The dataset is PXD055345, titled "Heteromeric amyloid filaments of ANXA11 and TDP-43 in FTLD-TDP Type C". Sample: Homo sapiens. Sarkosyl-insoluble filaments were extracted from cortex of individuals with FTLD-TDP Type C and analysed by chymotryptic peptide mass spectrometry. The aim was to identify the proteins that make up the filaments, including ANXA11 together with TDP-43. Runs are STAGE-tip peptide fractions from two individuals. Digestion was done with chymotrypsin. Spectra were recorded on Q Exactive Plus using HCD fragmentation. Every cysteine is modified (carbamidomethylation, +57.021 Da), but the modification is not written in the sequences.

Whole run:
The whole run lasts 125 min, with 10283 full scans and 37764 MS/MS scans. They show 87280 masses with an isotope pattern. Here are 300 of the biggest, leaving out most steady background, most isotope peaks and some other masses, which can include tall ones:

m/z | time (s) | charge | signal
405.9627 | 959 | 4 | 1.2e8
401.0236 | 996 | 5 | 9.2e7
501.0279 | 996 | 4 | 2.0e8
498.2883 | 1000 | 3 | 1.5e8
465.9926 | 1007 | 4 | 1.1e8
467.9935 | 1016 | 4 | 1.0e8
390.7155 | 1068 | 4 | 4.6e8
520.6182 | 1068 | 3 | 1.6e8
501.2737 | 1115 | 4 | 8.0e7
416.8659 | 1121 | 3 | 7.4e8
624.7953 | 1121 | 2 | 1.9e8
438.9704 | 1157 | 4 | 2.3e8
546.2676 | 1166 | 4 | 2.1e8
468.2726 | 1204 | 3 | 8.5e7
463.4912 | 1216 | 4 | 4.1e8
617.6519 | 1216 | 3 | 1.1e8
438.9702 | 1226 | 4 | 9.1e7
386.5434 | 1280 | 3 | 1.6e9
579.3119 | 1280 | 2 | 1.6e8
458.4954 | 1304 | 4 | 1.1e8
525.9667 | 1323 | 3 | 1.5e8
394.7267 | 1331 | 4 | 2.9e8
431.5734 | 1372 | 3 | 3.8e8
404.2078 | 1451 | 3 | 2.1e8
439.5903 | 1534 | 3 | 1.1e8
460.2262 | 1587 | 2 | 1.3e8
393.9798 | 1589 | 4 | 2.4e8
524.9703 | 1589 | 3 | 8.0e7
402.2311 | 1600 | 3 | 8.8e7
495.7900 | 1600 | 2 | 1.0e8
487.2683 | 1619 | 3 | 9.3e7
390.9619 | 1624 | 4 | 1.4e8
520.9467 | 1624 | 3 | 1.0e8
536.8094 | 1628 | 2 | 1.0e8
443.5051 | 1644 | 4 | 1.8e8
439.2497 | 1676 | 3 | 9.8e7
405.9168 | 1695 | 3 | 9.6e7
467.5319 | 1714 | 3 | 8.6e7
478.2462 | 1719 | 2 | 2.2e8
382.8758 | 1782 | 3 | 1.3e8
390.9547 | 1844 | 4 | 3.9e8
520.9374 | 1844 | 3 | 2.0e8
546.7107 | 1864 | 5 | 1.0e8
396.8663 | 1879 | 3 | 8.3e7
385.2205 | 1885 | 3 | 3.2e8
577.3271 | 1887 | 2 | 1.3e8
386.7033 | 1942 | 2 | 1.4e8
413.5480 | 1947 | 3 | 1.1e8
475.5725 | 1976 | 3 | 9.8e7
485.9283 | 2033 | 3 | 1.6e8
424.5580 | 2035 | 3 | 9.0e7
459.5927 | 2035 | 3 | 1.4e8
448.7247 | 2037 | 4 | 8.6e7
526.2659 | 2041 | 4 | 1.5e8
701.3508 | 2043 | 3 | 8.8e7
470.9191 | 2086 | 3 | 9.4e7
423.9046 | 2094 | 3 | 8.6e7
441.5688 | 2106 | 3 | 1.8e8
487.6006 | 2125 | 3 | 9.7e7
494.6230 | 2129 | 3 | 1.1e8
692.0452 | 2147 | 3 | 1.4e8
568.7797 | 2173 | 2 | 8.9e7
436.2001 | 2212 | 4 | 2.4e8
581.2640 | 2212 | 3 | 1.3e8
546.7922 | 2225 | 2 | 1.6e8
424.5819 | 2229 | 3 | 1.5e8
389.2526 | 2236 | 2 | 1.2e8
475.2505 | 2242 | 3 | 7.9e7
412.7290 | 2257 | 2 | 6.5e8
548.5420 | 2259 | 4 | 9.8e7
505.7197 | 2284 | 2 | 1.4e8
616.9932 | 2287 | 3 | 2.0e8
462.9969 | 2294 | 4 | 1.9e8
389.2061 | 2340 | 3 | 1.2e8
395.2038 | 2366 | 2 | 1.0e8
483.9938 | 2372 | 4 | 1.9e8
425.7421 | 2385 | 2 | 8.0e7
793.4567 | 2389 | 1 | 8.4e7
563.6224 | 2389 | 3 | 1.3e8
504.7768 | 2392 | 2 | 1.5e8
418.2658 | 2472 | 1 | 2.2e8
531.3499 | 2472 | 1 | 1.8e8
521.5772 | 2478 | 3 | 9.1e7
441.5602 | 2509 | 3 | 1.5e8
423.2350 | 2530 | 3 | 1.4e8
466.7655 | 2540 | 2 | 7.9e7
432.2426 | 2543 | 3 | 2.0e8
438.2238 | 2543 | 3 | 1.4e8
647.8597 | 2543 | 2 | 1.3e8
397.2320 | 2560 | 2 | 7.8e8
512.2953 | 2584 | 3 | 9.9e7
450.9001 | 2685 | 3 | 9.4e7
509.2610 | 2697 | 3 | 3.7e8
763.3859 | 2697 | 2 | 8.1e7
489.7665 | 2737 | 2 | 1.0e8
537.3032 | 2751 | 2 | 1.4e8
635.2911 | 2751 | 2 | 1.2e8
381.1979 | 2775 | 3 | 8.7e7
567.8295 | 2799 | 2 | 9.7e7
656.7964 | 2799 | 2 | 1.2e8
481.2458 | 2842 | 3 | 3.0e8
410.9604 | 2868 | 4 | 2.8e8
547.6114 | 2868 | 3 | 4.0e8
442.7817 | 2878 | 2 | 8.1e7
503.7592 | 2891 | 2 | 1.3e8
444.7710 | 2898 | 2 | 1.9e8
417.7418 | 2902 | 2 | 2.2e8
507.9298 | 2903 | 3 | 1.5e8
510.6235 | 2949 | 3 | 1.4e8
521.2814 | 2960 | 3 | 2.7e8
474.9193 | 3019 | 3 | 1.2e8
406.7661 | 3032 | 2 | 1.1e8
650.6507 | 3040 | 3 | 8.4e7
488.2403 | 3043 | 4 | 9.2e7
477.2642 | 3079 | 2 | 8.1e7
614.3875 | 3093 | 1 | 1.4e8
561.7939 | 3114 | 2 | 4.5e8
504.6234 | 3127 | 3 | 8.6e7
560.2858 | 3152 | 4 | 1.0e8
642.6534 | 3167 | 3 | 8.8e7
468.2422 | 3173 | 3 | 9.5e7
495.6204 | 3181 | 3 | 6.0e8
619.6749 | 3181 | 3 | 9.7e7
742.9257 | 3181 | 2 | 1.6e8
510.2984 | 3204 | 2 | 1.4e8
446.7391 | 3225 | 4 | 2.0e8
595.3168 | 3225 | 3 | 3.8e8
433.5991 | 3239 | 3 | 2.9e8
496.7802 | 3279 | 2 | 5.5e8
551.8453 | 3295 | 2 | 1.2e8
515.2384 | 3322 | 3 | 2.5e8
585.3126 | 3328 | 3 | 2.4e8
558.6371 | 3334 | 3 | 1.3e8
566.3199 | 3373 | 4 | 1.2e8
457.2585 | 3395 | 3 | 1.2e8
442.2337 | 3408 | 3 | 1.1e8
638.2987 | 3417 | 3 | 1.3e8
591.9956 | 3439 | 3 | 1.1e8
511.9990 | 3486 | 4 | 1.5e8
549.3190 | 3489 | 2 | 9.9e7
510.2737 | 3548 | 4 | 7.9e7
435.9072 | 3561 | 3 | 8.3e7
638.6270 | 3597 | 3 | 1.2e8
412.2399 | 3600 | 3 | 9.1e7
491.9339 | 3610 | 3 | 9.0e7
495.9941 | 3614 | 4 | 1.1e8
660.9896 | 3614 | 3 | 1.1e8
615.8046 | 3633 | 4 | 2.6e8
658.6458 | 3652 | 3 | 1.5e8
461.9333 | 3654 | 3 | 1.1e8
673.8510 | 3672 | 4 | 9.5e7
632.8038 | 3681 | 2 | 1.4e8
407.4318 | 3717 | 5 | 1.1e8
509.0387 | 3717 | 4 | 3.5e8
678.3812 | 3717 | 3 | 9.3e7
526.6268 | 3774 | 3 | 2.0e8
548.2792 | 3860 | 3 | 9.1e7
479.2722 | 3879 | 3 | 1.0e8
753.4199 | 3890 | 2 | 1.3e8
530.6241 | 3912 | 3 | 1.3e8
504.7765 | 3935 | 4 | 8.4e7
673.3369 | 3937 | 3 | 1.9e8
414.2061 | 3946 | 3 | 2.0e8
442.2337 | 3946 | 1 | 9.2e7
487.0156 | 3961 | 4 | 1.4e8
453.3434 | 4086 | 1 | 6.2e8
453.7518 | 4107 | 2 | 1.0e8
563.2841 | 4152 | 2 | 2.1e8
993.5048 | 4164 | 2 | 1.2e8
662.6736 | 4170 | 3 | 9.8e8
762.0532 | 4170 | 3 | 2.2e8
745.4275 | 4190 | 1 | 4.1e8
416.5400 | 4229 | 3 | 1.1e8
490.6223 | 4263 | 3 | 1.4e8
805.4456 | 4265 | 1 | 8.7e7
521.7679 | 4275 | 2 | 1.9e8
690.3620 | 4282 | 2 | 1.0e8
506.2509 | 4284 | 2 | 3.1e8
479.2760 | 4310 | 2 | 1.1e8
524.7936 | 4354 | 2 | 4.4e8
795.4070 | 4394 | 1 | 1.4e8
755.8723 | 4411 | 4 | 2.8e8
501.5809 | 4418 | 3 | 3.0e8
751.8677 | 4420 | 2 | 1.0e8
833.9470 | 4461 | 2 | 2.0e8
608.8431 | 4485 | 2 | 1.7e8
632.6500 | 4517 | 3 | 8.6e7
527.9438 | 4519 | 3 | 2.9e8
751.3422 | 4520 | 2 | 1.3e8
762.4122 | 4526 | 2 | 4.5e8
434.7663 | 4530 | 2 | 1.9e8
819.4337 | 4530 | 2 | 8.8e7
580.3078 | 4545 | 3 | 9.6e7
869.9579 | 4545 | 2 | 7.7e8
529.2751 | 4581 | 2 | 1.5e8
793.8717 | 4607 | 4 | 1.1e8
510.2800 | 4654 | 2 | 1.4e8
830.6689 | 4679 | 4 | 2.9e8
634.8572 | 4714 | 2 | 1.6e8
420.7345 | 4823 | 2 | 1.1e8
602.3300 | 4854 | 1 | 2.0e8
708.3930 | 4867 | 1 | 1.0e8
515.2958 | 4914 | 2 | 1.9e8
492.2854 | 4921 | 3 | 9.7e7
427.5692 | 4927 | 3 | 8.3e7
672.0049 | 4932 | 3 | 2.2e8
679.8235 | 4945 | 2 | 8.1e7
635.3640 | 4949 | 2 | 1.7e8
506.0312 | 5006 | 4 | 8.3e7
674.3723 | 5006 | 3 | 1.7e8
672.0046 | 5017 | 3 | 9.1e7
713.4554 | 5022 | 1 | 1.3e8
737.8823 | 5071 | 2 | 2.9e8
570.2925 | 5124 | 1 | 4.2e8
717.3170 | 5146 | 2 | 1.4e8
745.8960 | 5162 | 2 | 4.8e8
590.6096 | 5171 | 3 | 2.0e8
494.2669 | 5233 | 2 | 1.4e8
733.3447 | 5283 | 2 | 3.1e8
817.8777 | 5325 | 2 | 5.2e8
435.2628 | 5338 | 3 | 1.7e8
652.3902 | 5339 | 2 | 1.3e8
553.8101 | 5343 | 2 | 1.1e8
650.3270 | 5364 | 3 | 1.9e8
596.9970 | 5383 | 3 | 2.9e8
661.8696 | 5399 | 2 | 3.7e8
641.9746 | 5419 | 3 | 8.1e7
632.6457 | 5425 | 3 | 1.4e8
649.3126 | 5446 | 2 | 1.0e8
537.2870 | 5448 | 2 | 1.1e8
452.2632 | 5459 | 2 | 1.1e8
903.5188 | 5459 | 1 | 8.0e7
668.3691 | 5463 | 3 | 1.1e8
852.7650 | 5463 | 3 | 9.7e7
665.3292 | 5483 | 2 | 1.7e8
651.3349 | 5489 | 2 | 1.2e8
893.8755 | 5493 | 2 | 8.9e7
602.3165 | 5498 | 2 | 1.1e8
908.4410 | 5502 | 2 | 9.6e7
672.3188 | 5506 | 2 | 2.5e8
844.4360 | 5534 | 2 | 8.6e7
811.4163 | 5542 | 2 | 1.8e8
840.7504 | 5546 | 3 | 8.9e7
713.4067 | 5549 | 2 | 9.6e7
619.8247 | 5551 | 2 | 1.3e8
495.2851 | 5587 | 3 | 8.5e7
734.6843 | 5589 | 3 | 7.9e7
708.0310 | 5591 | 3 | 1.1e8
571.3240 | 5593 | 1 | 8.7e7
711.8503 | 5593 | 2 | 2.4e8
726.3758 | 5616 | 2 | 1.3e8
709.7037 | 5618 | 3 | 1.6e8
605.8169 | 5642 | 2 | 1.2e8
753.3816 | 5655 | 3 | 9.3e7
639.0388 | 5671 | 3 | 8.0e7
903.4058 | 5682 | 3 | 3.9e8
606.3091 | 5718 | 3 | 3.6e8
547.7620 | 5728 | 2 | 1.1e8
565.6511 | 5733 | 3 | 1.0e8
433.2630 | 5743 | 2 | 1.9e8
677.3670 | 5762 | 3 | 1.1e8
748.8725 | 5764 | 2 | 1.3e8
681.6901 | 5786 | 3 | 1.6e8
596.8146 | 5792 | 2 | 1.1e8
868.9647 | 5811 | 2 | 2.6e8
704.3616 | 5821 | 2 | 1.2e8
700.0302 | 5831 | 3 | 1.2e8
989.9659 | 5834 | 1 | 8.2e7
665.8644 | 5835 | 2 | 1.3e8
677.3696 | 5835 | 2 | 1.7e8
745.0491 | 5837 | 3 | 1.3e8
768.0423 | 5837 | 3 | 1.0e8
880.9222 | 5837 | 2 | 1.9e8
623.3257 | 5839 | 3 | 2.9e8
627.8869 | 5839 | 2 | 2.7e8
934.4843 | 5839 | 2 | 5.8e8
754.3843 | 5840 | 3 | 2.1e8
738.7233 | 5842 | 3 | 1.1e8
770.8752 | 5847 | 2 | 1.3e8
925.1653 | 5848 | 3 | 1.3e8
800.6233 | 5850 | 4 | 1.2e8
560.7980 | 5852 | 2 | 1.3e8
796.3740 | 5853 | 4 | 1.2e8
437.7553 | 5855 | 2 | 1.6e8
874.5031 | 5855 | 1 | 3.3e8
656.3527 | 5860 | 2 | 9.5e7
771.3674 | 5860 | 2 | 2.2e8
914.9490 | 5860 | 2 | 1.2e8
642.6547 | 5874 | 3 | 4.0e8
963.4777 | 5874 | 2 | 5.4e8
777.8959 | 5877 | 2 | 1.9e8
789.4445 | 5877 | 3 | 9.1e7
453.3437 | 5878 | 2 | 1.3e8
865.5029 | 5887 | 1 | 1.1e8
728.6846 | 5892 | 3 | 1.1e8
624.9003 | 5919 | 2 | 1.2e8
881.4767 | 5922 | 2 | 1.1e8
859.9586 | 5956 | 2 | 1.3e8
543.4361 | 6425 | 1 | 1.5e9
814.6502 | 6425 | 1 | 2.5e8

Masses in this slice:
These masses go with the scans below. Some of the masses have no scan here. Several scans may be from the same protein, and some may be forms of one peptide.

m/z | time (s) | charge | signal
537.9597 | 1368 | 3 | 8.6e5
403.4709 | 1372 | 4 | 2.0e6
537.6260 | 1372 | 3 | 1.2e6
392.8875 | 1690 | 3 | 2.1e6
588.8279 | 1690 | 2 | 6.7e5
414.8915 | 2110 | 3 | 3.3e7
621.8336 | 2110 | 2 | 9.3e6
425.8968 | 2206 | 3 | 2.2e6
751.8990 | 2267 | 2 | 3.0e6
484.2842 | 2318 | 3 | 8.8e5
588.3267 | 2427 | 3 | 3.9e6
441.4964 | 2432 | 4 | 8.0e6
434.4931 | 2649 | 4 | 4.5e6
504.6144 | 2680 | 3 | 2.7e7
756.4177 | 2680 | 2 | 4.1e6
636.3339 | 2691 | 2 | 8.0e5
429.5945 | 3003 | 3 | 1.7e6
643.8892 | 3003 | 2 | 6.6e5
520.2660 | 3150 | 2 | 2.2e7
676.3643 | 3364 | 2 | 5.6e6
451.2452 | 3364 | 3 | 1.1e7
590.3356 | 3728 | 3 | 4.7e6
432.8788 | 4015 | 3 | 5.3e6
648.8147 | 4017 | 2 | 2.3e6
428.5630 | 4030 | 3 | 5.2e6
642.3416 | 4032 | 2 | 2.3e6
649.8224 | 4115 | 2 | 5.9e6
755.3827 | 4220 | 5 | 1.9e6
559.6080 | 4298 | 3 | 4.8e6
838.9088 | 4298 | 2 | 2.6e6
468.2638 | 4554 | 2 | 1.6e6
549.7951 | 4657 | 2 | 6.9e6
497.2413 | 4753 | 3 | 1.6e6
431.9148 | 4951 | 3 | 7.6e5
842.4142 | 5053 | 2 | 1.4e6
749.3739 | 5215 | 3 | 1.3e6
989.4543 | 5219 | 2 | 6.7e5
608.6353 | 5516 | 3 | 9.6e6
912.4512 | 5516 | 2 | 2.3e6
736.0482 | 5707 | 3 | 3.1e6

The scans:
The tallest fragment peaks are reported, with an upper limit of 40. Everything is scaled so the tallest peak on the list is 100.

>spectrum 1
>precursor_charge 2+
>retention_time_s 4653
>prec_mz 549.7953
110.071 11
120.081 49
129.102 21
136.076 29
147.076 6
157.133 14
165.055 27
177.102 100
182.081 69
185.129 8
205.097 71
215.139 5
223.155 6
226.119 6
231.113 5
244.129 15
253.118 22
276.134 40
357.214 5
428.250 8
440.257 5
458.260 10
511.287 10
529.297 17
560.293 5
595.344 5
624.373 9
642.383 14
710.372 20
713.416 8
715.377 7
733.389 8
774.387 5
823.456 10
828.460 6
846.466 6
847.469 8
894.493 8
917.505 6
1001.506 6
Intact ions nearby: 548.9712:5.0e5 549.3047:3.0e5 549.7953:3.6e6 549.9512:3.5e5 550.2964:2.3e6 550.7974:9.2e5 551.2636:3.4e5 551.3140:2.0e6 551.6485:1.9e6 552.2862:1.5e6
Peptide call: GFAIDKTIAY, 99%
From: Sarcosine dehydrogenase, mitochondrial (SARDH, Q9UL12)
Peak labels:
182.081	y1
253.118	y2
595.344	y5
710.372	y6
823.456	y7
894.493	y8
205.097	b2
276.134	b3
733.389	b7
846.466	b8
917.505	b9
715.377	b7-H2O
828.460	b8-H2O
177.102	a2
157.133	int(AI-CO)
185.129	int(AI)
215.139	int(TI)
244.129	int(DK)
357.214	int(IDK)
428.250	int(AIDK)
458.260	int(IDKT)
120.081	F immonium
136.076	Y immonium

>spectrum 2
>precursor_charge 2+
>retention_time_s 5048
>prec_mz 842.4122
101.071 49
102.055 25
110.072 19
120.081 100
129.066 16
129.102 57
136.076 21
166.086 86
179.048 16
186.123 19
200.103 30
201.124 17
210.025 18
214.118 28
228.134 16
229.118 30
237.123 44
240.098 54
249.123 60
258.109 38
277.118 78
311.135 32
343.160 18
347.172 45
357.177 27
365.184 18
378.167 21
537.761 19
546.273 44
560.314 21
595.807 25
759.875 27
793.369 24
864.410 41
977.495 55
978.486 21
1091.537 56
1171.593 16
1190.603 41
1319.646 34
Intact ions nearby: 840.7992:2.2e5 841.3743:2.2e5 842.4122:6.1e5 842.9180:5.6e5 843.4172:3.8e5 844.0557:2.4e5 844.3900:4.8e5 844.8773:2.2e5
Peptide call: FETSAKEAINVEQAF, 99%
From: Ras-related protein Rab-7a (RAB7A, P51149)
Peak labels:
166.086	y1
237.123	y2
365.184	y3
277.118	b2
378.167	b3
793.369	b7
864.410	b8
977.495	b9
1091.537	b10
546.273	b10++
1190.603	b11
595.807	b11++
1319.646	b12
759.875	b14++
347.172	y3-H2O
537.761	b10-NH3++
249.123	a2
186.123	int(NV-CO)
200.103	int(QA)
201.124	int(VE-CO)
214.118	int(NV)
228.134	int(IN)
229.118	int(VE)
240.098	int(EQ-H2O)
258.109	int(EQ)
343.160	int(NVE)
357.177	int(VEQ)
101.071	Q immonium
102.055	E immonium
120.081	F immonium

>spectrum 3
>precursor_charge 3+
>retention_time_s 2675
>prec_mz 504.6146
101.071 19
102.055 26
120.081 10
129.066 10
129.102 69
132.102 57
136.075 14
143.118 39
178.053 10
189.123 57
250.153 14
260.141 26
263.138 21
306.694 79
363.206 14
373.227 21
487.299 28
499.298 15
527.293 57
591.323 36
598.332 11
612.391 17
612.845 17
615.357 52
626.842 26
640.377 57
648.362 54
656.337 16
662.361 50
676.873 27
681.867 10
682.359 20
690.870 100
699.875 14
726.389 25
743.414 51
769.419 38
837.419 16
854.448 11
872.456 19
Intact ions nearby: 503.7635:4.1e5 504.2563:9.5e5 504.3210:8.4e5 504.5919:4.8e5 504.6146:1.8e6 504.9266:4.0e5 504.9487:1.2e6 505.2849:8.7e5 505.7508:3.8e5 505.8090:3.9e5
Peptide call: LGREALEQQRAAGL, 99%
From: Sarcosine dehydrogenase, mitochondrial (SARDH, Q9UL12)
Peak labels:
132.102	y1
189.123	y2
487.299	y5
615.357	y6
743.414	y7
872.456	y8
699.875	y13++
527.293	b5
640.377	b6
769.419	b7
591.323	b10++
626.842	b11++
662.361	b12++
690.870	b13++
598.332	y6-NH3
726.389	y7-NH3
854.448	y8-H2O
681.867	b13-H2O++
682.359	b13-NH3++
143.118	a2
499.298	a5
129.066	int(AG)
101.071	Q immonium
102.055	E immonium

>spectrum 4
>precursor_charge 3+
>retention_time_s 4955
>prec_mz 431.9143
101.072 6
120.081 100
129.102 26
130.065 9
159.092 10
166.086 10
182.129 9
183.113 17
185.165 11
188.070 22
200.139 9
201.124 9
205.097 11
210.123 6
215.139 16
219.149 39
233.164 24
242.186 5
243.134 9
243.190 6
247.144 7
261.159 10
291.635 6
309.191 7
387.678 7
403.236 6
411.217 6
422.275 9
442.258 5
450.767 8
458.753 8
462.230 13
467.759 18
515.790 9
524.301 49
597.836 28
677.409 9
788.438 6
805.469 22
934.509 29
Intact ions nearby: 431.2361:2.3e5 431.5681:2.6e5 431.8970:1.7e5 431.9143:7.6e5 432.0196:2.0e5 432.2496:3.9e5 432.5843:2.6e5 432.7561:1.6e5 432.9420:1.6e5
Peptide call: VFLEQLRKNF, 99%
From: Mitochondrial dicarboxylate carrier (SLC25A10, Q9UBX3)
Peak labels:
166.086	y1
677.409	y5
805.469	y6
403.236	y6++
934.509	y7
467.759	y7++
524.301	y8++
597.836	y9++
247.144	b2
788.438	y6-NH3
458.753	y7-H2O++
515.790	y8-NH3++
219.149	a2
215.139	int(LE-CO)
233.164	int(FL-CO)
243.134	int(LE)
261.159	int(FL)
101.072	Q immonium
120.081	F immonium

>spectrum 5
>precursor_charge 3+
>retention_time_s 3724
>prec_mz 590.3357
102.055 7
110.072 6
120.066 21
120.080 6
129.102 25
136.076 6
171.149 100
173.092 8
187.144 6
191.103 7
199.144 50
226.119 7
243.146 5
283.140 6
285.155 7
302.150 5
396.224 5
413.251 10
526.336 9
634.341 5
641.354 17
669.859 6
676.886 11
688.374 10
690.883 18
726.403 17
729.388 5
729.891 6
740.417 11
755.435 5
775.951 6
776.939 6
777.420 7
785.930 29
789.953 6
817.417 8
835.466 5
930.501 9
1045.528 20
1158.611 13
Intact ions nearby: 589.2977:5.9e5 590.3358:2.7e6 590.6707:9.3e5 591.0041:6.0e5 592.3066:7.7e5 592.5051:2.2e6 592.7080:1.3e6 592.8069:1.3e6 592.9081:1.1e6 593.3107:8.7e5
Peptide call: VVLGNKIDLENRQVAT, 99%
From: Ras-related protein Rab-7a (RAB7A, P51149)
Peak labels:
120.066	y1
191.103	y2
688.374	y6
817.417	y7
930.501	y8
1045.528	y9
1158.611	y10
729.388	y13++
785.930	y14++
835.466	y15++
199.144	b2
740.417	b13++
789.953	b14++
102.055	y1-H2O
173.092	y2-H2O
777.420	y14-NH3++
171.149	a2
243.146	int(NK)
285.155	int(LGN)
413.251	int(LGNK)
729.891	y13++ isotope

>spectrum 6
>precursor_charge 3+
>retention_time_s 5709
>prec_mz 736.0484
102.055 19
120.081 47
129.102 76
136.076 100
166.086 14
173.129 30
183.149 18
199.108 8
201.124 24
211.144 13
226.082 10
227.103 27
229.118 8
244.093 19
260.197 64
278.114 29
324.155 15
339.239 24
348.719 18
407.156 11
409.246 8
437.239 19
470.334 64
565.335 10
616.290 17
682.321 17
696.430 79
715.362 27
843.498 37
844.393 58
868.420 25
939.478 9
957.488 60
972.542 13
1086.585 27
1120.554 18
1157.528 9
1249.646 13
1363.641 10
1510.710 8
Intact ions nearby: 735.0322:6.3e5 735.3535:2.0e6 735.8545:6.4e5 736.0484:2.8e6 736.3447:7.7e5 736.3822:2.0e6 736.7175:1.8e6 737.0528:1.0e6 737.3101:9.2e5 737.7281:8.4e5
Peptide call: KQETEVELYNEFPEPIKL, 99%
From: Ras-related protein Rab-7a (RAB7A, P51149)
Peak labels:
260.197	y2
470.334	y4
696.430	y6
348.719	y6++
843.498	y7
972.542	y8
1086.585	y9
1249.646	y10
616.290	b5
715.362	b6
957.488	b8
1120.554	b9
1363.641	b11
682.321	b11++
1510.710	b12
120.081	b2-H2O++
939.478	b8-H2O
183.149	int(PI-CO)
199.108	int(PE-CO)
201.124	int(EV-CO)
211.144	int(PI)
226.082	int(NE-H2O)
227.103	int(PE)
229.118	int(EV)
244.093	int(NE)
278.114	int(YN)
324.155	int(PEP)
339.239	int(PIK)
407.156	int(YNE)
437.239	int(PEPI)
565.335	int(PEPIK)
102.055	E immonium
136.076	Y immonium

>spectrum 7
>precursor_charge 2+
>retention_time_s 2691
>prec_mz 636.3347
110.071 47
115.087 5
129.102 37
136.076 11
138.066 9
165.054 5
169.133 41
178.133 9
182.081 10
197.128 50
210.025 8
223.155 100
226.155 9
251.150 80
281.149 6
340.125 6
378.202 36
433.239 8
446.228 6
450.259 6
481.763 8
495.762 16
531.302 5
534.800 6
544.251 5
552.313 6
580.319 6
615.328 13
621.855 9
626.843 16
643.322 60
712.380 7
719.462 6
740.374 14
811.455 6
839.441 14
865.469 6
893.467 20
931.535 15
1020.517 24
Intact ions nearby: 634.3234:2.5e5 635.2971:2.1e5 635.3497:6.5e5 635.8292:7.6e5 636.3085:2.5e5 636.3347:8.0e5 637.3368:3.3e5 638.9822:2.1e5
Peptide call: HIPKASCVPVY selected as M+1, 85%; else anything else, 15%
From: Sarcosine dehydrogenase, mitochondrial (SARDH, Q9UL12)
Peak labels:
182.081	y1
281.149	y2
378.202	y3
1020.517	y9
251.150	b2
893.467	b8
495.762	b9++
223.155	a2
865.469	a8
169.133	int(VP-CO)
197.128	int(VP)
226.155	int(PK)
544.251	int(PKASC)
643.322	int(PKASCV)
110.071	H immonium
136.076	Y immonium

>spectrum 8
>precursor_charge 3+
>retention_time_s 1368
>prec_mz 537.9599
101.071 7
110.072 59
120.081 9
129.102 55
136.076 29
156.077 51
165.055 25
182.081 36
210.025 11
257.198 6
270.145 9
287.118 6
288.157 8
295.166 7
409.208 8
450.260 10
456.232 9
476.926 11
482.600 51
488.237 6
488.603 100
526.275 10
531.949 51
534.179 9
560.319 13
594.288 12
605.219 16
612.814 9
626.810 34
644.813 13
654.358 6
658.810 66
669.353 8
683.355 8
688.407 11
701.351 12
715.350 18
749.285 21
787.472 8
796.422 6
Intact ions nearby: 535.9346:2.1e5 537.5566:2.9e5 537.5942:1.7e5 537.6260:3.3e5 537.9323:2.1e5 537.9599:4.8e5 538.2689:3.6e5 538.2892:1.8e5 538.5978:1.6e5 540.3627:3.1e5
Peptide call: no peptide assigned

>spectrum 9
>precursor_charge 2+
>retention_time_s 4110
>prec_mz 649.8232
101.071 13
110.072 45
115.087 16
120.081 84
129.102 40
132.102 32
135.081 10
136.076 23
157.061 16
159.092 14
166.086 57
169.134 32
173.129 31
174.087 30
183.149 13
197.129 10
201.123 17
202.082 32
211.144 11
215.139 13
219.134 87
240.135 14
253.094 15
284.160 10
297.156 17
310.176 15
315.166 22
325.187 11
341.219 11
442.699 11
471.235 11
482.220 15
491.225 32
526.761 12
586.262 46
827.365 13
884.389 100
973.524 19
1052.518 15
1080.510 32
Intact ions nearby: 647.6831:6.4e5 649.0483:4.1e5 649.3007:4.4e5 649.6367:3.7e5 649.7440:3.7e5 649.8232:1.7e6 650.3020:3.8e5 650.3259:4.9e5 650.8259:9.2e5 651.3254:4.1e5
Peptide call: GYIHDPSGGPVSL, 99%
From: Sarcosine dehydrogenase, mitochondrial (SARDH, Q9UL12)
Peak labels:
132.102	y1
219.134	y2
471.235	b4
586.262	b5
827.365	b8
884.389	b9
442.699	b9++
491.225	b10++
1080.510	b11
201.123	y2-H2O
482.220	b10-H2O++
1052.518	a11
169.134	int(PV-CO)
197.129	int(PV)
202.082	int(SGG)
253.094	int(HD)
284.160	int(PVS)
110.072	H immonium
136.076	Y immonium

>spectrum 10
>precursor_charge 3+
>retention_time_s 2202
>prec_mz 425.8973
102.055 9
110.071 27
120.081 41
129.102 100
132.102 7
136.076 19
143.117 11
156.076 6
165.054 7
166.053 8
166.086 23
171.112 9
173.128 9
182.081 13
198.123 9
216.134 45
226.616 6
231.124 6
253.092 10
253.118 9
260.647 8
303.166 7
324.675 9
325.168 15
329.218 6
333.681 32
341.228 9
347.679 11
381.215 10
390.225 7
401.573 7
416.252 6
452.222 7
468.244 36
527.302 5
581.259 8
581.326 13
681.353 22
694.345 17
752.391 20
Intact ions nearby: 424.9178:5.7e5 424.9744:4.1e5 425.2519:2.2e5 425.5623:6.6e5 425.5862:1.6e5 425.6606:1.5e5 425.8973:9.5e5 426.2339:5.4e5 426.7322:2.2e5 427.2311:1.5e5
Peptide call: AKHDELISKSF selected as M+1, 99%
From: Protein yippee-like 4 (YPEL4, Q96NS1)
Peak labels:
166.086	y1
253.118	y2
381.215	y3
468.244	y4
581.326	y5
452.222	b4
226.616	b4++
581.259	b5
694.345	b6
347.679	b6++
303.166	int(SKS)
329.218	int(ISK)
416.252	int(ISKS)
102.055	E immonium
110.071	H immonium
120.081	F immonium

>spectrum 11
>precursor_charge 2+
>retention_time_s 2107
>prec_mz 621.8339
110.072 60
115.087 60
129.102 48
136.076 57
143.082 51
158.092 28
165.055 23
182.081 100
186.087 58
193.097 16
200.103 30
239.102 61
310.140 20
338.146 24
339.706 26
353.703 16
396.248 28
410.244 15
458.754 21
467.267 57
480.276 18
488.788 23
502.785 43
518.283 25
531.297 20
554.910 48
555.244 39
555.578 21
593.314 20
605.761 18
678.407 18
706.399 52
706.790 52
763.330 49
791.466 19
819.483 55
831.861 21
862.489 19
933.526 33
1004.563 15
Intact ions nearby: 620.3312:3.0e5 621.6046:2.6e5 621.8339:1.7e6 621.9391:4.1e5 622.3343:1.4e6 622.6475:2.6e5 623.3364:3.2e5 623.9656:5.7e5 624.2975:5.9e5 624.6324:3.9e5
Peptide call: AAGAKHGLINAGY, 99%
From: Sarcosine dehydrogenase, mitochondrial (SARDH, Q9UL12)
Peak labels:
182.081	y1
239.102	y2
310.140	y3
143.082	b2
200.103	b3
593.314	b7
706.399	b8
353.703	b8++
819.483	b9
410.244	b9++
933.526	b10
467.267	b10++
1004.563	b11
502.785	b11++
531.297	b12++
518.283	b6-H2O
458.754	b10-NH3++
115.087	a2
678.407	a8
158.092	int(NA-CO)
186.087	int(NA)
110.072	H immonium
136.076	Y immonium

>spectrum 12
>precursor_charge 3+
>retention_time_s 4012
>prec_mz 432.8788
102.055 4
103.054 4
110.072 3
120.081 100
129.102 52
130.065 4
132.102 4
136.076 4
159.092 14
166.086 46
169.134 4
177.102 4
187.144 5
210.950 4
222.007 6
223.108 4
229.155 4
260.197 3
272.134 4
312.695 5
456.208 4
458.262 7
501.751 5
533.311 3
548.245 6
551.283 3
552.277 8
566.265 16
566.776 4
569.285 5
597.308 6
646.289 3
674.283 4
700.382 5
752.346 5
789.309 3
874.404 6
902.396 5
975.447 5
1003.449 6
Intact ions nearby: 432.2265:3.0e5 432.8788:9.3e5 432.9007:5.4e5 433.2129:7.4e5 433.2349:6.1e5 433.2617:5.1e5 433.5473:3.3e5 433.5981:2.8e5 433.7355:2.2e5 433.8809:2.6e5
Peptide call: KTLDSWRDEF, 99%
From: Ras-related protein Rab-7a (RAB7A, P51149)
Peak labels:
166.086	y1
566.265	y4
752.346	y5
458.262	b4
501.751	b8++
548.245	y4-H2O
272.134	int(RD)
102.055	E immonium
120.081	F immonium
159.092	W immonium

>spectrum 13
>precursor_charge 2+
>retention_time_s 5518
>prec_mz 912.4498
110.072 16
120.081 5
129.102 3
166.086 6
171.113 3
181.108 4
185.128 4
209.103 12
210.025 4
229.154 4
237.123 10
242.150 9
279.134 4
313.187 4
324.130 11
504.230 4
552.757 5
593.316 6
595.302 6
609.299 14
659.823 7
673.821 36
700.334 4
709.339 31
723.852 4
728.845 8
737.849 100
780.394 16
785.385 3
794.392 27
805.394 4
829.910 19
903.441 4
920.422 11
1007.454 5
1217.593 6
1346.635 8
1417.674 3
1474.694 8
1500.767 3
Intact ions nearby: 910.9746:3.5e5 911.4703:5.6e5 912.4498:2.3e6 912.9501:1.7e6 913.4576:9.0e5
Peptide call: HADLRPDDSPLEAGLAF, 99%
From: Sarcosine dehydrogenase, mitochondrial (SARDH, Q9UL12)
Peak labels:
166.086	y1
237.123	y2
1500.767	y14
209.103	b2
324.130	b3
593.316	b5
805.394	b7
920.422	b8
1007.454	b9
504.230	b9++
552.757	b10++
1217.593	b11
609.299	b11++
1346.635	b12
673.821	b12++
1417.674	b13
709.339	b13++
1474.694	b14
737.849	b14++
794.392	b15++
829.910	b16++
700.334	b13-H2O++
728.845	b14-H2O++
785.385	b15-H2O++
181.108	a2
903.441	parent-H2O++
171.113	int(GL)
185.128	int(LA)
242.150	int(AGL)
313.187	int(AGLA)
110.072	H immonium
120.081	F immonium

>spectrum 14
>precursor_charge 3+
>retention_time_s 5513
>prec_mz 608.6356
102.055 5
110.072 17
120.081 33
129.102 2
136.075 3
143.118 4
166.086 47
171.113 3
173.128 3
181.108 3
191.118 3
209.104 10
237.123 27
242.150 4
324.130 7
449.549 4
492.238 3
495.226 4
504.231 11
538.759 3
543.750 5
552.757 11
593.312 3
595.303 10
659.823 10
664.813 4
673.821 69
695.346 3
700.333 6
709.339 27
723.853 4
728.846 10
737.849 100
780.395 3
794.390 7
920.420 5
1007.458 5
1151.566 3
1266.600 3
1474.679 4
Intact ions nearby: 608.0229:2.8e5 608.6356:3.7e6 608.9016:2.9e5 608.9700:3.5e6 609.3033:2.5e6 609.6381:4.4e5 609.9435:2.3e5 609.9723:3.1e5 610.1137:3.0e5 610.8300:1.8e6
Same neutral mass as scan 13, in a different charge state and at about the same time. Recurring here: scan 13's b10++, b12++, b13++, b14, b14++, b15++, y1 and y2.
Peptide call: HADLRPDDSPLEAGLAF, 99%
From: Sarcosine dehydrogenase, mitochondrial (SARDH, Q9UL12)
Peak labels:
166.086	y1
237.123	y2
209.104	b2
324.130	b3
593.312	b5
920.420	b8
1007.458	b9
504.231	b9++
552.757	b10++
673.821	b12++
709.339	b13++
1474.679	b14
737.849	b14++
794.390	b15++
495.226	b9-H2O++
543.750	b10-H2O++
664.813	b12-H2O++
700.333	b13-H2O++
728.846	b14-H2O++
181.108	a2
143.118	int(GL-CO)
171.113	int(GL)
242.150	int(AGL)
102.055	E immonium
110.072	H immonium
120.081	F immonium

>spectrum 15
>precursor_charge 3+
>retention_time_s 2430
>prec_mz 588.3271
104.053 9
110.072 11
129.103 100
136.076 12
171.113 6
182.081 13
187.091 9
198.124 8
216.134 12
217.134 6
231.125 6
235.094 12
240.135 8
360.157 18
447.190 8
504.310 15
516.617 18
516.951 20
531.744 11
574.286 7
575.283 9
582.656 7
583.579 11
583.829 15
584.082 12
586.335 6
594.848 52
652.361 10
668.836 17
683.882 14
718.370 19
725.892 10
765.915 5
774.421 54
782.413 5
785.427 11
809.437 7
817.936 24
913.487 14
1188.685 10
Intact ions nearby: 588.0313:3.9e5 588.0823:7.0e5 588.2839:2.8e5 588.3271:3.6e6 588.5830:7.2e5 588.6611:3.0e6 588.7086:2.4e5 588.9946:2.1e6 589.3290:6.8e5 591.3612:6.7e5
Peptide call: KSPFDPNNKRVKGIY, 90%
From: Sarcosine dehydrogenase, mitochondrial (SARDH, Q9UL12)
Peak labels:
182.081	y1
1188.685	y10
594.848	y10++
652.361	y11++
725.892	y12++
774.421	y13++
516.617	y13+++
817.936	y14++
216.134	b2
575.283	b5
586.335	y10-NH3++
198.124	b2-H2O
360.157	int(PFD)
447.190	int(SPFD)
136.076	Y immonium
516.951	y13+++ isotope

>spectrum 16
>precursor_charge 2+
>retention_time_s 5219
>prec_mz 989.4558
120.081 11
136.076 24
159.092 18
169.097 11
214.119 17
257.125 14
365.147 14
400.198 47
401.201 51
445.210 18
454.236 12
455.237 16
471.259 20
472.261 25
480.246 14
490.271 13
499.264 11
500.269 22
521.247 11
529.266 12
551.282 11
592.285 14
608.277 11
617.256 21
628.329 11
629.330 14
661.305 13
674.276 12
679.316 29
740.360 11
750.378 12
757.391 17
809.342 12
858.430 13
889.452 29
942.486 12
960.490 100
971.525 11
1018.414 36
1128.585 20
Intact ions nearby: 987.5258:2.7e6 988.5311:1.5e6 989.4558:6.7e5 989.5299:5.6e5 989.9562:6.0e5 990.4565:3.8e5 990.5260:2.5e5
Peptide call: APSHQASPLAPAFEGDGYY, 90%
From: Sarcosine dehydrogenase, mitochondrial (SARDH, Q9UL12)
Peak labels:
1018.414	y9
169.097	b2
521.247	b5
592.285	b6
679.316	b7
889.452	b9
960.490	b10
1128.585	b12
661.305	b7-H2O
942.486	b10-H2O
445.210	int(PAFE)
608.277	int(PSHQAS)
617.256	int(PAFEGD)
120.081	F immonium
136.076	Y immonium

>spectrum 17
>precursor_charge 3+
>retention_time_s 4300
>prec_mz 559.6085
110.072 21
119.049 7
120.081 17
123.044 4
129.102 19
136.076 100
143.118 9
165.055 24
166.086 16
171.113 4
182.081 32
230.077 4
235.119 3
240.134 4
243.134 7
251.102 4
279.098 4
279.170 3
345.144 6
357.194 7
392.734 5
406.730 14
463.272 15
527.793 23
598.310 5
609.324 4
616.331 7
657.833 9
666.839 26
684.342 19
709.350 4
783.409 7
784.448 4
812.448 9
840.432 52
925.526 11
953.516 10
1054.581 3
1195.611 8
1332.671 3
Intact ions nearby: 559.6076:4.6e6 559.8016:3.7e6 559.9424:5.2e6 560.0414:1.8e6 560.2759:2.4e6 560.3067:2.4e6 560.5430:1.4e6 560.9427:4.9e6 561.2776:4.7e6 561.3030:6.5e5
Peptide call: HPRGPAPVLEYDYY, 99%
From: Sarcosine dehydrogenase, mitochondrial (SARDH, Q9UL12)
Peak labels:
182.081	y1
345.144	y2
235.119	b2
616.331	b6
357.194	b7++
812.448	b8
406.730	b8++
463.272	b9++
1054.581	b10
527.793	b10++
609.324	b11++
1332.671	b12
666.839	b12++
657.833	b12-H2O++
243.134	int(LE)
251.102	int(YD-CO)
279.098	int(YD)
110.072	H immonium
136.076	Y immonium

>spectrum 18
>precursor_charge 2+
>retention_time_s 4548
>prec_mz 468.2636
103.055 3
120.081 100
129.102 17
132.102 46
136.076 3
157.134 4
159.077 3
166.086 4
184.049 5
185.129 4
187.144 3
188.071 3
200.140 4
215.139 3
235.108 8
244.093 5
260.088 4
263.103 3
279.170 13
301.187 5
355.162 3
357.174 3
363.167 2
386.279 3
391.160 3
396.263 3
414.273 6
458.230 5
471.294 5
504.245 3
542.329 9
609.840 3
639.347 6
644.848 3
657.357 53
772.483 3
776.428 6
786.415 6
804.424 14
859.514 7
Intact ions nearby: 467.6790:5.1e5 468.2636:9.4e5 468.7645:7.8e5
Peptide call: KATIGADFL, 99%
From: Ras-related protein Rab-7a (RAB7A, P51149)
Peak labels:
132.102	y1
279.170	y2
200.140	b2
301.187	b3
414.273	b4
471.294	b5
542.329	b6
657.357	b7
804.424	b8
504.245	y5-H2O
396.263	b4-H2O
639.347	b7-H2O
786.415	b8-H2O
386.279	a4
776.428	a8
187.144	int(TI-CO)
215.139	int(TI)
235.108	int(DF-CO)
244.093	int(GAD)
263.103	int(DF)
357.174	int(IGAD)
391.160	int(GADF)
120.081	F immonium

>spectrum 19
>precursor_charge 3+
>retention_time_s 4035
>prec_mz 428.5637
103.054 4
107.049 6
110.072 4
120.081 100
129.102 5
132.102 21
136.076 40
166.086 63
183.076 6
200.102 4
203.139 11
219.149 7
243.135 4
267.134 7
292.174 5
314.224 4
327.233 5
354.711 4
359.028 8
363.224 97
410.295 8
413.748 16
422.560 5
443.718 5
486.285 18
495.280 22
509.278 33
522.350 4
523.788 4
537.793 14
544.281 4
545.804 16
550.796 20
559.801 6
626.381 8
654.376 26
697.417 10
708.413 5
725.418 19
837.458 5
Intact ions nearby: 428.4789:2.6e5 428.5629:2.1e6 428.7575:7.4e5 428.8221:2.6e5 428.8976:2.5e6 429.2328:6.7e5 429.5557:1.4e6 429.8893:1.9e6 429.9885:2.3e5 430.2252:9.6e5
Peptide call: RRLLADEYTF, 90%
From: Sarcosine dehydrogenase, mitochondrial (SARDH, Q9UL12)
Peak labels:
166.086	y1
267.134	y2
363.224	b6++
509.278	b8++
559.801	b9++
522.350	b4-NH3
708.413	b6-NH3
354.711	b6-NH3++
837.458	b7-NH3
550.796	b9-H2O++
422.560	parent-H2O+++
120.081	F immonium
136.076	Y immonium

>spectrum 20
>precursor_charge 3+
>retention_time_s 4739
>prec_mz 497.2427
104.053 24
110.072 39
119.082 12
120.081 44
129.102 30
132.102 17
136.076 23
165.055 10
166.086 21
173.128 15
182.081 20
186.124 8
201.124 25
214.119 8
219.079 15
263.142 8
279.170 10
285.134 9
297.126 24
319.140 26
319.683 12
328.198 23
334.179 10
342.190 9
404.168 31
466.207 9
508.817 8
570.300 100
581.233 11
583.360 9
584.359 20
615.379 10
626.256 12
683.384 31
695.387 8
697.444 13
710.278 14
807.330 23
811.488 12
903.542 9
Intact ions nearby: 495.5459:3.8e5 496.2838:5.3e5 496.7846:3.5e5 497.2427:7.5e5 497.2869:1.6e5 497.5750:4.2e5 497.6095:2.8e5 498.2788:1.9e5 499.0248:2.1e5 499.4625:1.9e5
Peptide call: GQRLDLPEDFHY, 99%
From: Striatin-interacting protein 2 (STRIP2, Q9ULQ0)
Peak labels:
182.081	y1
319.140	y2
466.207	y3
581.233	y4
710.278	y5
807.330	y6
404.168	y6++
342.190	b3
570.300	b5
683.384	b6
285.134	int(FH)
626.256	int(PEDFH)
110.072	H immonium
120.081	F immonium
136.076	Y immonium

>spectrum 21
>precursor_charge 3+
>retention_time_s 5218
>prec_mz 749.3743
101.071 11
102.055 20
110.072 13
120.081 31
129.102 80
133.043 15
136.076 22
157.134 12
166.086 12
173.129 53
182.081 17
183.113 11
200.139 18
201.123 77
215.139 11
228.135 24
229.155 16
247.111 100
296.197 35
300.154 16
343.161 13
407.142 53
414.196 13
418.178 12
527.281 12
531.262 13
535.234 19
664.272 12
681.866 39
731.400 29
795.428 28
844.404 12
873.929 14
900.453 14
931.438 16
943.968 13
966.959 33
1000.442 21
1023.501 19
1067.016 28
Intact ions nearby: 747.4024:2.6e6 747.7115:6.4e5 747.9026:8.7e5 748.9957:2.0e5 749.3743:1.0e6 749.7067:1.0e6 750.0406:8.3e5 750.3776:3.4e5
Peptide call: ISIADVQIKNEEELEKCPM, 99%
From: Striatin-interacting protein 2 (STRIP2, Q9ULQ0)
Peak labels:
247.111	y2
407.142	y3
535.234	y4
664.272	y5
873.929	y14++
931.438	y15++
966.959	y16++
1023.501	y17++
1067.016	y18++
201.123	b2
183.113	b2-H2O
296.197	b3-H2O
173.129	a2
200.139	int(VQ-CO)
228.135	int(VQ)
300.154	int(IAD)
343.161	int(DVQ)
414.196	int(ADVQ)
418.178	int(EKC)
531.262	int(LEKC)
101.071	Q immonium
102.055	E immonium
133.043	C(cam) immonium

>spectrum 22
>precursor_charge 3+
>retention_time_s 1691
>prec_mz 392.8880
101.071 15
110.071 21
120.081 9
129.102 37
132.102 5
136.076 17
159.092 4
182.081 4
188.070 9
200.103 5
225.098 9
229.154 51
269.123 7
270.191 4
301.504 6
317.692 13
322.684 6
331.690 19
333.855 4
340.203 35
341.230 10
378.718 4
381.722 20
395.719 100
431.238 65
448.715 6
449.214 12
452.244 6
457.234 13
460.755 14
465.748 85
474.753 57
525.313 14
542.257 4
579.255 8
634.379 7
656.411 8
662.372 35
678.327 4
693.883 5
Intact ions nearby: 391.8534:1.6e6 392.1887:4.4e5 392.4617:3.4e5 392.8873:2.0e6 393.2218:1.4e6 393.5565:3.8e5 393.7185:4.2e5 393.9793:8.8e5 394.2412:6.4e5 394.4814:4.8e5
Peptide call: RLAPSHQASPL, 99%
From: Sarcosine dehydrogenase, mitochondrial (SARDH, Q9UL12)
Peak labels:
132.102	y1
229.154	y2
270.191	b2
341.230	b3
525.313	b5
662.372	b6
331.690	b6++
395.719	b7++
431.238	b8++
474.753	b9++
322.684	b6-H2O++
465.748	b9-H2O++
634.379	a6
200.103	int(QA)
225.098	int(SH)
101.071	Q immonium
110.071	H immonium

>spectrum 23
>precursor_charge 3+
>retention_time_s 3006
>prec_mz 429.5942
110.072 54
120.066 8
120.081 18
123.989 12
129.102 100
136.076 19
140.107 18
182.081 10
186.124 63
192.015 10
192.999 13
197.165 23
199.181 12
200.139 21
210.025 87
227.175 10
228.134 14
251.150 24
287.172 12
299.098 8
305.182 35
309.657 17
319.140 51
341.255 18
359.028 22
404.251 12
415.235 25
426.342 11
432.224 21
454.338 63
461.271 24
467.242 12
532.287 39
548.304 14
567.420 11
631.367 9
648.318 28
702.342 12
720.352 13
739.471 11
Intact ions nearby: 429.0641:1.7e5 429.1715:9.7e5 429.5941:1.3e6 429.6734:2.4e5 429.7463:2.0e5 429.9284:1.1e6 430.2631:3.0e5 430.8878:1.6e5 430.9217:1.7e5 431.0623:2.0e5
Peptide call: KVIILGDSGVGKT, 99%
From: Ras-related protein Rab-7a (RAB7A, P51149)
Peak labels:
120.066	y1
305.182	y3
404.251	y4
461.271	y5
548.304	y6
720.352	y8
341.255	b3
454.338	b4
567.420	b5
739.471	b7
287.172	y3-H2O
702.342	y8-H2O
426.342	a4

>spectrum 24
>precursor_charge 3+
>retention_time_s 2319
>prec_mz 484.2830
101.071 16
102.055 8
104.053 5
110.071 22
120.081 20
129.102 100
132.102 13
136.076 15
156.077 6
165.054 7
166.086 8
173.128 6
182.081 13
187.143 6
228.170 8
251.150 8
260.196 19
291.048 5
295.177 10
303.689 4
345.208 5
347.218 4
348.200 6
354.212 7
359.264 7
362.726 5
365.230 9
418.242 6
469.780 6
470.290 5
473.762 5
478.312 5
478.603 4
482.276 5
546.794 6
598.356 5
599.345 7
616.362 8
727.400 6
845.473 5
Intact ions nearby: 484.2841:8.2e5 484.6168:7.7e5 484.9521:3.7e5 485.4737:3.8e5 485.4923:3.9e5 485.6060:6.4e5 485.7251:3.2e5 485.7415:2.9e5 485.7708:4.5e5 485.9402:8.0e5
Peptide call: KVHLQTQQEVKL, 99%
From: Mitochondrial dicarboxylate carrier (SLC25A10, Q9UBX3)
Peak labels:
132.102	y1
260.196	y2
359.264	y3
616.362	y5
845.473	y7
228.170	b2
365.230	b3
478.312	b4
303.689	b5++
354.212	b6++
418.242	b7++
482.276	b8++
546.794	b9++
598.356	y5-H2O
599.345	y5-NH3
727.400	y6-NH3
347.218	b3-H2O
348.200	b3-NH3
295.177	b5-NH3++
345.208	b6-H2O++
473.762	b8-NH3++
478.603	parent-NH3+++
251.150	int(HL)
101.071	Q immonium
102.055	E immonium
110.071	H immonium

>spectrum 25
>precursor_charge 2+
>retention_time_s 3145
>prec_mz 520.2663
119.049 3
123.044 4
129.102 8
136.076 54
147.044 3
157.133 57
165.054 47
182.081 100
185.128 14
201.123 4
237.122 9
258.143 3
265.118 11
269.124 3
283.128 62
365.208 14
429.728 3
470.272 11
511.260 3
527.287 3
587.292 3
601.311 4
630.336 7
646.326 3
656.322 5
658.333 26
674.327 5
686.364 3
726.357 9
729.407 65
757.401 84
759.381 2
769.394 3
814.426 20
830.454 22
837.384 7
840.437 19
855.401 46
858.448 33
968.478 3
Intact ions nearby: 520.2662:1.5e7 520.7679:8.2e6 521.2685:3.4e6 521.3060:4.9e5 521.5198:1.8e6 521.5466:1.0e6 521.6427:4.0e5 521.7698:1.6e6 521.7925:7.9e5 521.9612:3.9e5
Peptide call: ALERMGVTY, 99%
From: Sarcosine dehydrogenase, mitochondrial (SARDH, Q9UL12)
Peak labels:
182.081	y1
283.128	y2
726.357	y6
855.401	y7
968.478	y8
185.128	b2
470.272	b4
601.311	b5
658.333	b6
757.401	b7
858.448	b8
429.728	b8++
265.118	y2-H2O
837.384	y7-H2O
840.437	b8-H2O
157.133	a2
630.336	a6
729.407	a7
830.454	a8
511.260	parent-H2O++
201.123	int(VT)
258.143	int(GVT)
136.076	Y immonium

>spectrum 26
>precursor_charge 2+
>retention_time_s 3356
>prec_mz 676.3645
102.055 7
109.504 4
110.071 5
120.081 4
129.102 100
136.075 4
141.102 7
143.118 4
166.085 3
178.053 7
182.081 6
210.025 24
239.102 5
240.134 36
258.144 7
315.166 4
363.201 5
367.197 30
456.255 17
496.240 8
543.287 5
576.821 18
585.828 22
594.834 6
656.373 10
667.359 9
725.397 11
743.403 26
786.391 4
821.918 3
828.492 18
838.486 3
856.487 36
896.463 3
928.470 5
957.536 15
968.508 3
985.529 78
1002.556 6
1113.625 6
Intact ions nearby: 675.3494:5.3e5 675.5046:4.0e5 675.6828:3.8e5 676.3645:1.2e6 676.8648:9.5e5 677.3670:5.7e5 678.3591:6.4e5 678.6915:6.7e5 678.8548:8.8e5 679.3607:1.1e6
Peptide call: RAIDSLSIEKGY, 99%
From: Sarcosine dehydrogenase, mitochondrial (SARDH, Q9UL12)
Peak labels:
182.081	y1
239.102	y2
367.197	y3
496.240	y4
896.463	y8
456.255	b4
543.287	b5
656.373	b6
743.403	b7
856.487	b8
985.529	b9
1113.625	b10
585.828	b11++
725.397	b7-H2O
363.201	b7-H2O++
968.508	b9-NH3
576.821	b11-H2O++
828.492	a8
957.536	a9
667.359	parent-H2O++
240.134	int(EK-H2O)
258.144	int(EK)
315.166	int(EKG)
102.055	E immonium
136.075	Y immonium

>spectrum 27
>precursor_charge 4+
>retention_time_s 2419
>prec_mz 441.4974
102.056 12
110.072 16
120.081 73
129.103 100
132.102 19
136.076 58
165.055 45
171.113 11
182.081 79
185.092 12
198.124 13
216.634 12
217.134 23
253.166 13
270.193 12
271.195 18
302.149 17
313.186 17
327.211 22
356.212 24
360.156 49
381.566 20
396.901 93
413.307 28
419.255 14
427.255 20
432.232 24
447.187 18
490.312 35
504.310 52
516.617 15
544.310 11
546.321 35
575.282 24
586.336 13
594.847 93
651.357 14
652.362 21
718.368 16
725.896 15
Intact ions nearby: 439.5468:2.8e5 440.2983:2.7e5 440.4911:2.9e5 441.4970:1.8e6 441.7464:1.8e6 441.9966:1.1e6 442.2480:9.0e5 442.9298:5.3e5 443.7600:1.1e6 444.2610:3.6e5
Same neutral mass as scan 15, in a different charge state and at about the same time. Recurring here: that scan's b5, y1, y10++, y11++, y12++ and y13+++.
Peptide call: KSPFDPNNKRVKGIY, 90%
From: Sarcosine dehydrogenase, mitochondrial (SARDH, Q9UL12)
Peak labels:
182.081	y1
546.321	y9++
594.847	y10++
396.901	y10+++
652.362	y11++
725.896	y12++
516.617	y13+++
313.186	b3
575.282	b5
586.336	y10-NH3++
198.124	b2-H2O
171.113	int(GI)
185.092	int(SP)
360.156	int(PFD)
447.187	int(SPFD)
120.081	F immonium
136.076	Y immonium

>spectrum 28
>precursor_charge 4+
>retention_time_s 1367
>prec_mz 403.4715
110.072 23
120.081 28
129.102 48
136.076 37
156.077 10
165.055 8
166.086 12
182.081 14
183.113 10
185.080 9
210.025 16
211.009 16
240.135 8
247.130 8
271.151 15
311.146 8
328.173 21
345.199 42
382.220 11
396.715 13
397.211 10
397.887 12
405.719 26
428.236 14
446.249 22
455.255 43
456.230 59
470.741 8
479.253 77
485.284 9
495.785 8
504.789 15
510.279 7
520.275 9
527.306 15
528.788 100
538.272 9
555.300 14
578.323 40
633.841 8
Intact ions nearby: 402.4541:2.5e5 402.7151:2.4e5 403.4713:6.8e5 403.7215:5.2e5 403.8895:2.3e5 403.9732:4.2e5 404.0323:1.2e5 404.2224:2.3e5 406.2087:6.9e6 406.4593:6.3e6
Peptide call: RNGQVVGHVRRADF, 99%
From: Sarcosine dehydrogenase, mitochondrial (SARDH, Q9UL12)
Peak labels:
166.086	y1
479.253	y8++
528.788	y9++
578.323	y10++
271.151	b2
328.173	b3
456.230	b4
555.300	b5
470.741	y8-NH3++
520.275	y9-NH3++
633.841	y11-NH3++
311.146	b3-NH3
156.077	b3-NH3++
538.272	b5-NH3
428.236	a4
527.306	a5
110.072	H immonium
120.081	F immonium

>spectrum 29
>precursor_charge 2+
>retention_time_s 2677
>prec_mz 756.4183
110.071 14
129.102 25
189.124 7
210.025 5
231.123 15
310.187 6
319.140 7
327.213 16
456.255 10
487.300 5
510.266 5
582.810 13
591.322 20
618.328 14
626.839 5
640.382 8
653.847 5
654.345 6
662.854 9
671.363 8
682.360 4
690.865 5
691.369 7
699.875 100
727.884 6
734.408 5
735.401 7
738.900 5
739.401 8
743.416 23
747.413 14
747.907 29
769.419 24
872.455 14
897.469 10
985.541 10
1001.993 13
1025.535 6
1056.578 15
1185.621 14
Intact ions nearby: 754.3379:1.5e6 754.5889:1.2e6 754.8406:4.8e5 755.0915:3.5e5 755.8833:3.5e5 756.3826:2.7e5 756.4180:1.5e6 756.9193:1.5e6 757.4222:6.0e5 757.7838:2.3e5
Same neutral mass as scan 3, in a different charge state and at about the same time. Shared peaks include scan 3's b10++, b11++, b13++, y2, y5, y7, y8 and y13++.
Peptide call: LGREALEQQRAAGL, 99%
From: Sarcosine dehydrogenase, mitochondrial (SARDH, Q9UL12)
Peak labels:
189.124	y2
487.300	y5
743.416	y7
872.455	y8
985.541	y9
1056.578	y10
1185.621	y11
671.363	y12++
699.875	y13++
327.213	b3
456.255	b4
640.382	b6
769.419	b7
897.469	b8
1025.535	b9
591.322	b10++
626.839	b11++
690.865	b13++
662.854	y12-NH3++
691.369	y13-NH3++
310.187	b3-NH3
510.266	b5-NH3
582.810	b10-NH3++
618.328	b11-NH3++
653.847	b12-NH3++
682.360	b13-NH3++
747.413	parent-H2O++
747.907	parent-NH3++
654.345	b12-NH3++ isotope

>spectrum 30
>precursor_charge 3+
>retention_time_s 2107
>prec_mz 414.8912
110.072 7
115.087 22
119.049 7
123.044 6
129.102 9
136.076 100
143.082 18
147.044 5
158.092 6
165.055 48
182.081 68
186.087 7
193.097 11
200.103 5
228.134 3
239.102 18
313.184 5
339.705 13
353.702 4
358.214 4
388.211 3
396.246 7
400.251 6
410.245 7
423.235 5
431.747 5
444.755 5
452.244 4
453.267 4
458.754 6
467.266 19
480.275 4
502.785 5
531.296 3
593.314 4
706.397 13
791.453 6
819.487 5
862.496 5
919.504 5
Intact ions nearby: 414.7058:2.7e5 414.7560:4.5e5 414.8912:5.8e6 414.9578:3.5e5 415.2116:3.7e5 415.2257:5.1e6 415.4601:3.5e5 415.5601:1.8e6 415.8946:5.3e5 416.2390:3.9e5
The same neutral mass as scan 11, at another charge and at about the same time. The peaks in common include scan 11's b8++, b9, b9++, b10++, b11++, b12++, y1 and y2.
Peptide call: AAGAKHGLINAGY, 99%
From: Sarcosine dehydrogenase, mitochondrial (SARDH, Q9UL12)
Peak labels:
182.081	y1
239.102	y2
143.082	b2
200.103	b3
593.314	b7
706.397	b8
353.702	b8++
819.487	b9
410.245	b9++
467.266	b10++
502.785	b11++
531.296	b12++
458.754	b10-NH3++
115.087	a2
158.092	int(NA-CO)
186.087	int(NA)
228.134	int(IN)
110.072	H immonium
136.076	Y immonium

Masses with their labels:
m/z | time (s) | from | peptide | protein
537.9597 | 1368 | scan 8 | not assigned | -
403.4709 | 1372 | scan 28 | RNGQVVGHVRRADF | SARDH
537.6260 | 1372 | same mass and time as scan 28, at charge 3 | RNGQVVGHVRRADF | SARDH
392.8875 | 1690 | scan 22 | RLAPSHQASPL | SARDH
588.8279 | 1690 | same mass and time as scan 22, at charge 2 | RLAPSHQASPL | SARDH
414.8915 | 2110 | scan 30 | AAGAKHGLINAGY | SARDH
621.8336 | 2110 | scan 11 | AAGAKHGLINAGY | SARDH
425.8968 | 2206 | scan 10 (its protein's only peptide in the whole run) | AKHDELISKSF selected as M+1 | YPEL4 (rests on one peptide)
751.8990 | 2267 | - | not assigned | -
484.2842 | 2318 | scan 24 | KVHLQTQQEVKL | SLC25A10
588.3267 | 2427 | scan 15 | KSPFDPNNKRVKGIY | SARDH
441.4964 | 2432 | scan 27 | KSPFDPNNKRVKGIY | SARDH
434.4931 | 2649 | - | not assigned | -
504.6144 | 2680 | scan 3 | LGREALEQQRAAGL | SARDH
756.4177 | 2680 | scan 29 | LGREALEQQRAAGL | SARDH
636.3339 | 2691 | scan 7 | HIPKASCVPVY selected as M+1 | SARDH
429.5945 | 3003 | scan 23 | KVIILGDSGVGKT | RAB7A
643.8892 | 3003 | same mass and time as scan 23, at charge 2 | KVIILGDSGVGKT | RAB7A
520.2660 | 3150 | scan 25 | ALERMGVTY | SARDH
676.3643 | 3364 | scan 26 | RAIDSLSIEKGY | SARDH
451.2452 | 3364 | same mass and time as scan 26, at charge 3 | RAIDSLSIEKGY | SARDH
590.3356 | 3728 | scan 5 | VVLGNKIDLENRQVAT | RAB7A
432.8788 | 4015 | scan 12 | KTLDSWRDEF | RAB7A
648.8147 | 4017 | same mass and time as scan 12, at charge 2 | KTLDSWRDEF | RAB7A
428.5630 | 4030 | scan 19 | RRLLADEYTF | SARDH
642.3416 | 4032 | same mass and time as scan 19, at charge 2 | RRLLADEYTF | SARDH
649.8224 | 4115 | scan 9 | GYIHDPSGGPVSL | SARDH
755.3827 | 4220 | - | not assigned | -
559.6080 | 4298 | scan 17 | HPRGPAPVLEYDYY | SARDH
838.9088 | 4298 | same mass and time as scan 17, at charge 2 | HPRGPAPVLEYDYY | SARDH
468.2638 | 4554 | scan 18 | KATIGADFL | RAB7A
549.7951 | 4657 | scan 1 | GFAIDKTIAY | SARDH
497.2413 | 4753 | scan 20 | GQRLDLPEDFHY | STRIP2
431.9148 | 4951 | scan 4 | VFLEQLRKNF | SLC25A10
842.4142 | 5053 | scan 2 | FETSAKEAINVEQAF | RAB7A
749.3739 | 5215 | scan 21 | ISIADVQIKNEEELEKCPM | STRIP2
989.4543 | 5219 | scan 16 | APSHQASPLAPAFEGDGYY | SARDH
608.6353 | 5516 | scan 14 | HADLRPDDSPLEAGLAF | SARDH
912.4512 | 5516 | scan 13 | HADLRPDDSPLEAGLAF | SARDH
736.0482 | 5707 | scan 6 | KQETEVELYNEFPEPIKL | RAB7A

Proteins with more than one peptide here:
- Scans 1, 3, 7, 9, 11, 13, 14, 15, 16, 17, 19, 22, 25, 26, 27, 28, 29 and 30: 14 peptides of Sarcosine dehydrogenase, mitochondrial (SARDH, Q9UL12). These scans cover residues 512-525, 539-548, 625-645, 738-748, 753-777, 781-797, 808-821, 844-880, 889-897 and 904-918 of its 918 residues.
- Scans 2, 5, 6, 12, 18 and 23: 6 peptides of Ras-related protein Rab-7a (RAB7A, P51149). These scans cover residues 10-22, 38-46, 97-106, 121-136, 152-166 and 175-192 of its 207 residues.
- Scans 4 and 24: 2 peptides of Mitochondrial dicarboxylate carrier (SLC25A10, Q9UBX3). These scans cover residues 31-42 and 272-281 of its 287 residues.
- Scans 20 and 21: 2 peptides of Striatin-interacting protein 2 (STRIP2, Q9ULQ0). These scans cover residues 472-490 and 799-810 of its 834 residues.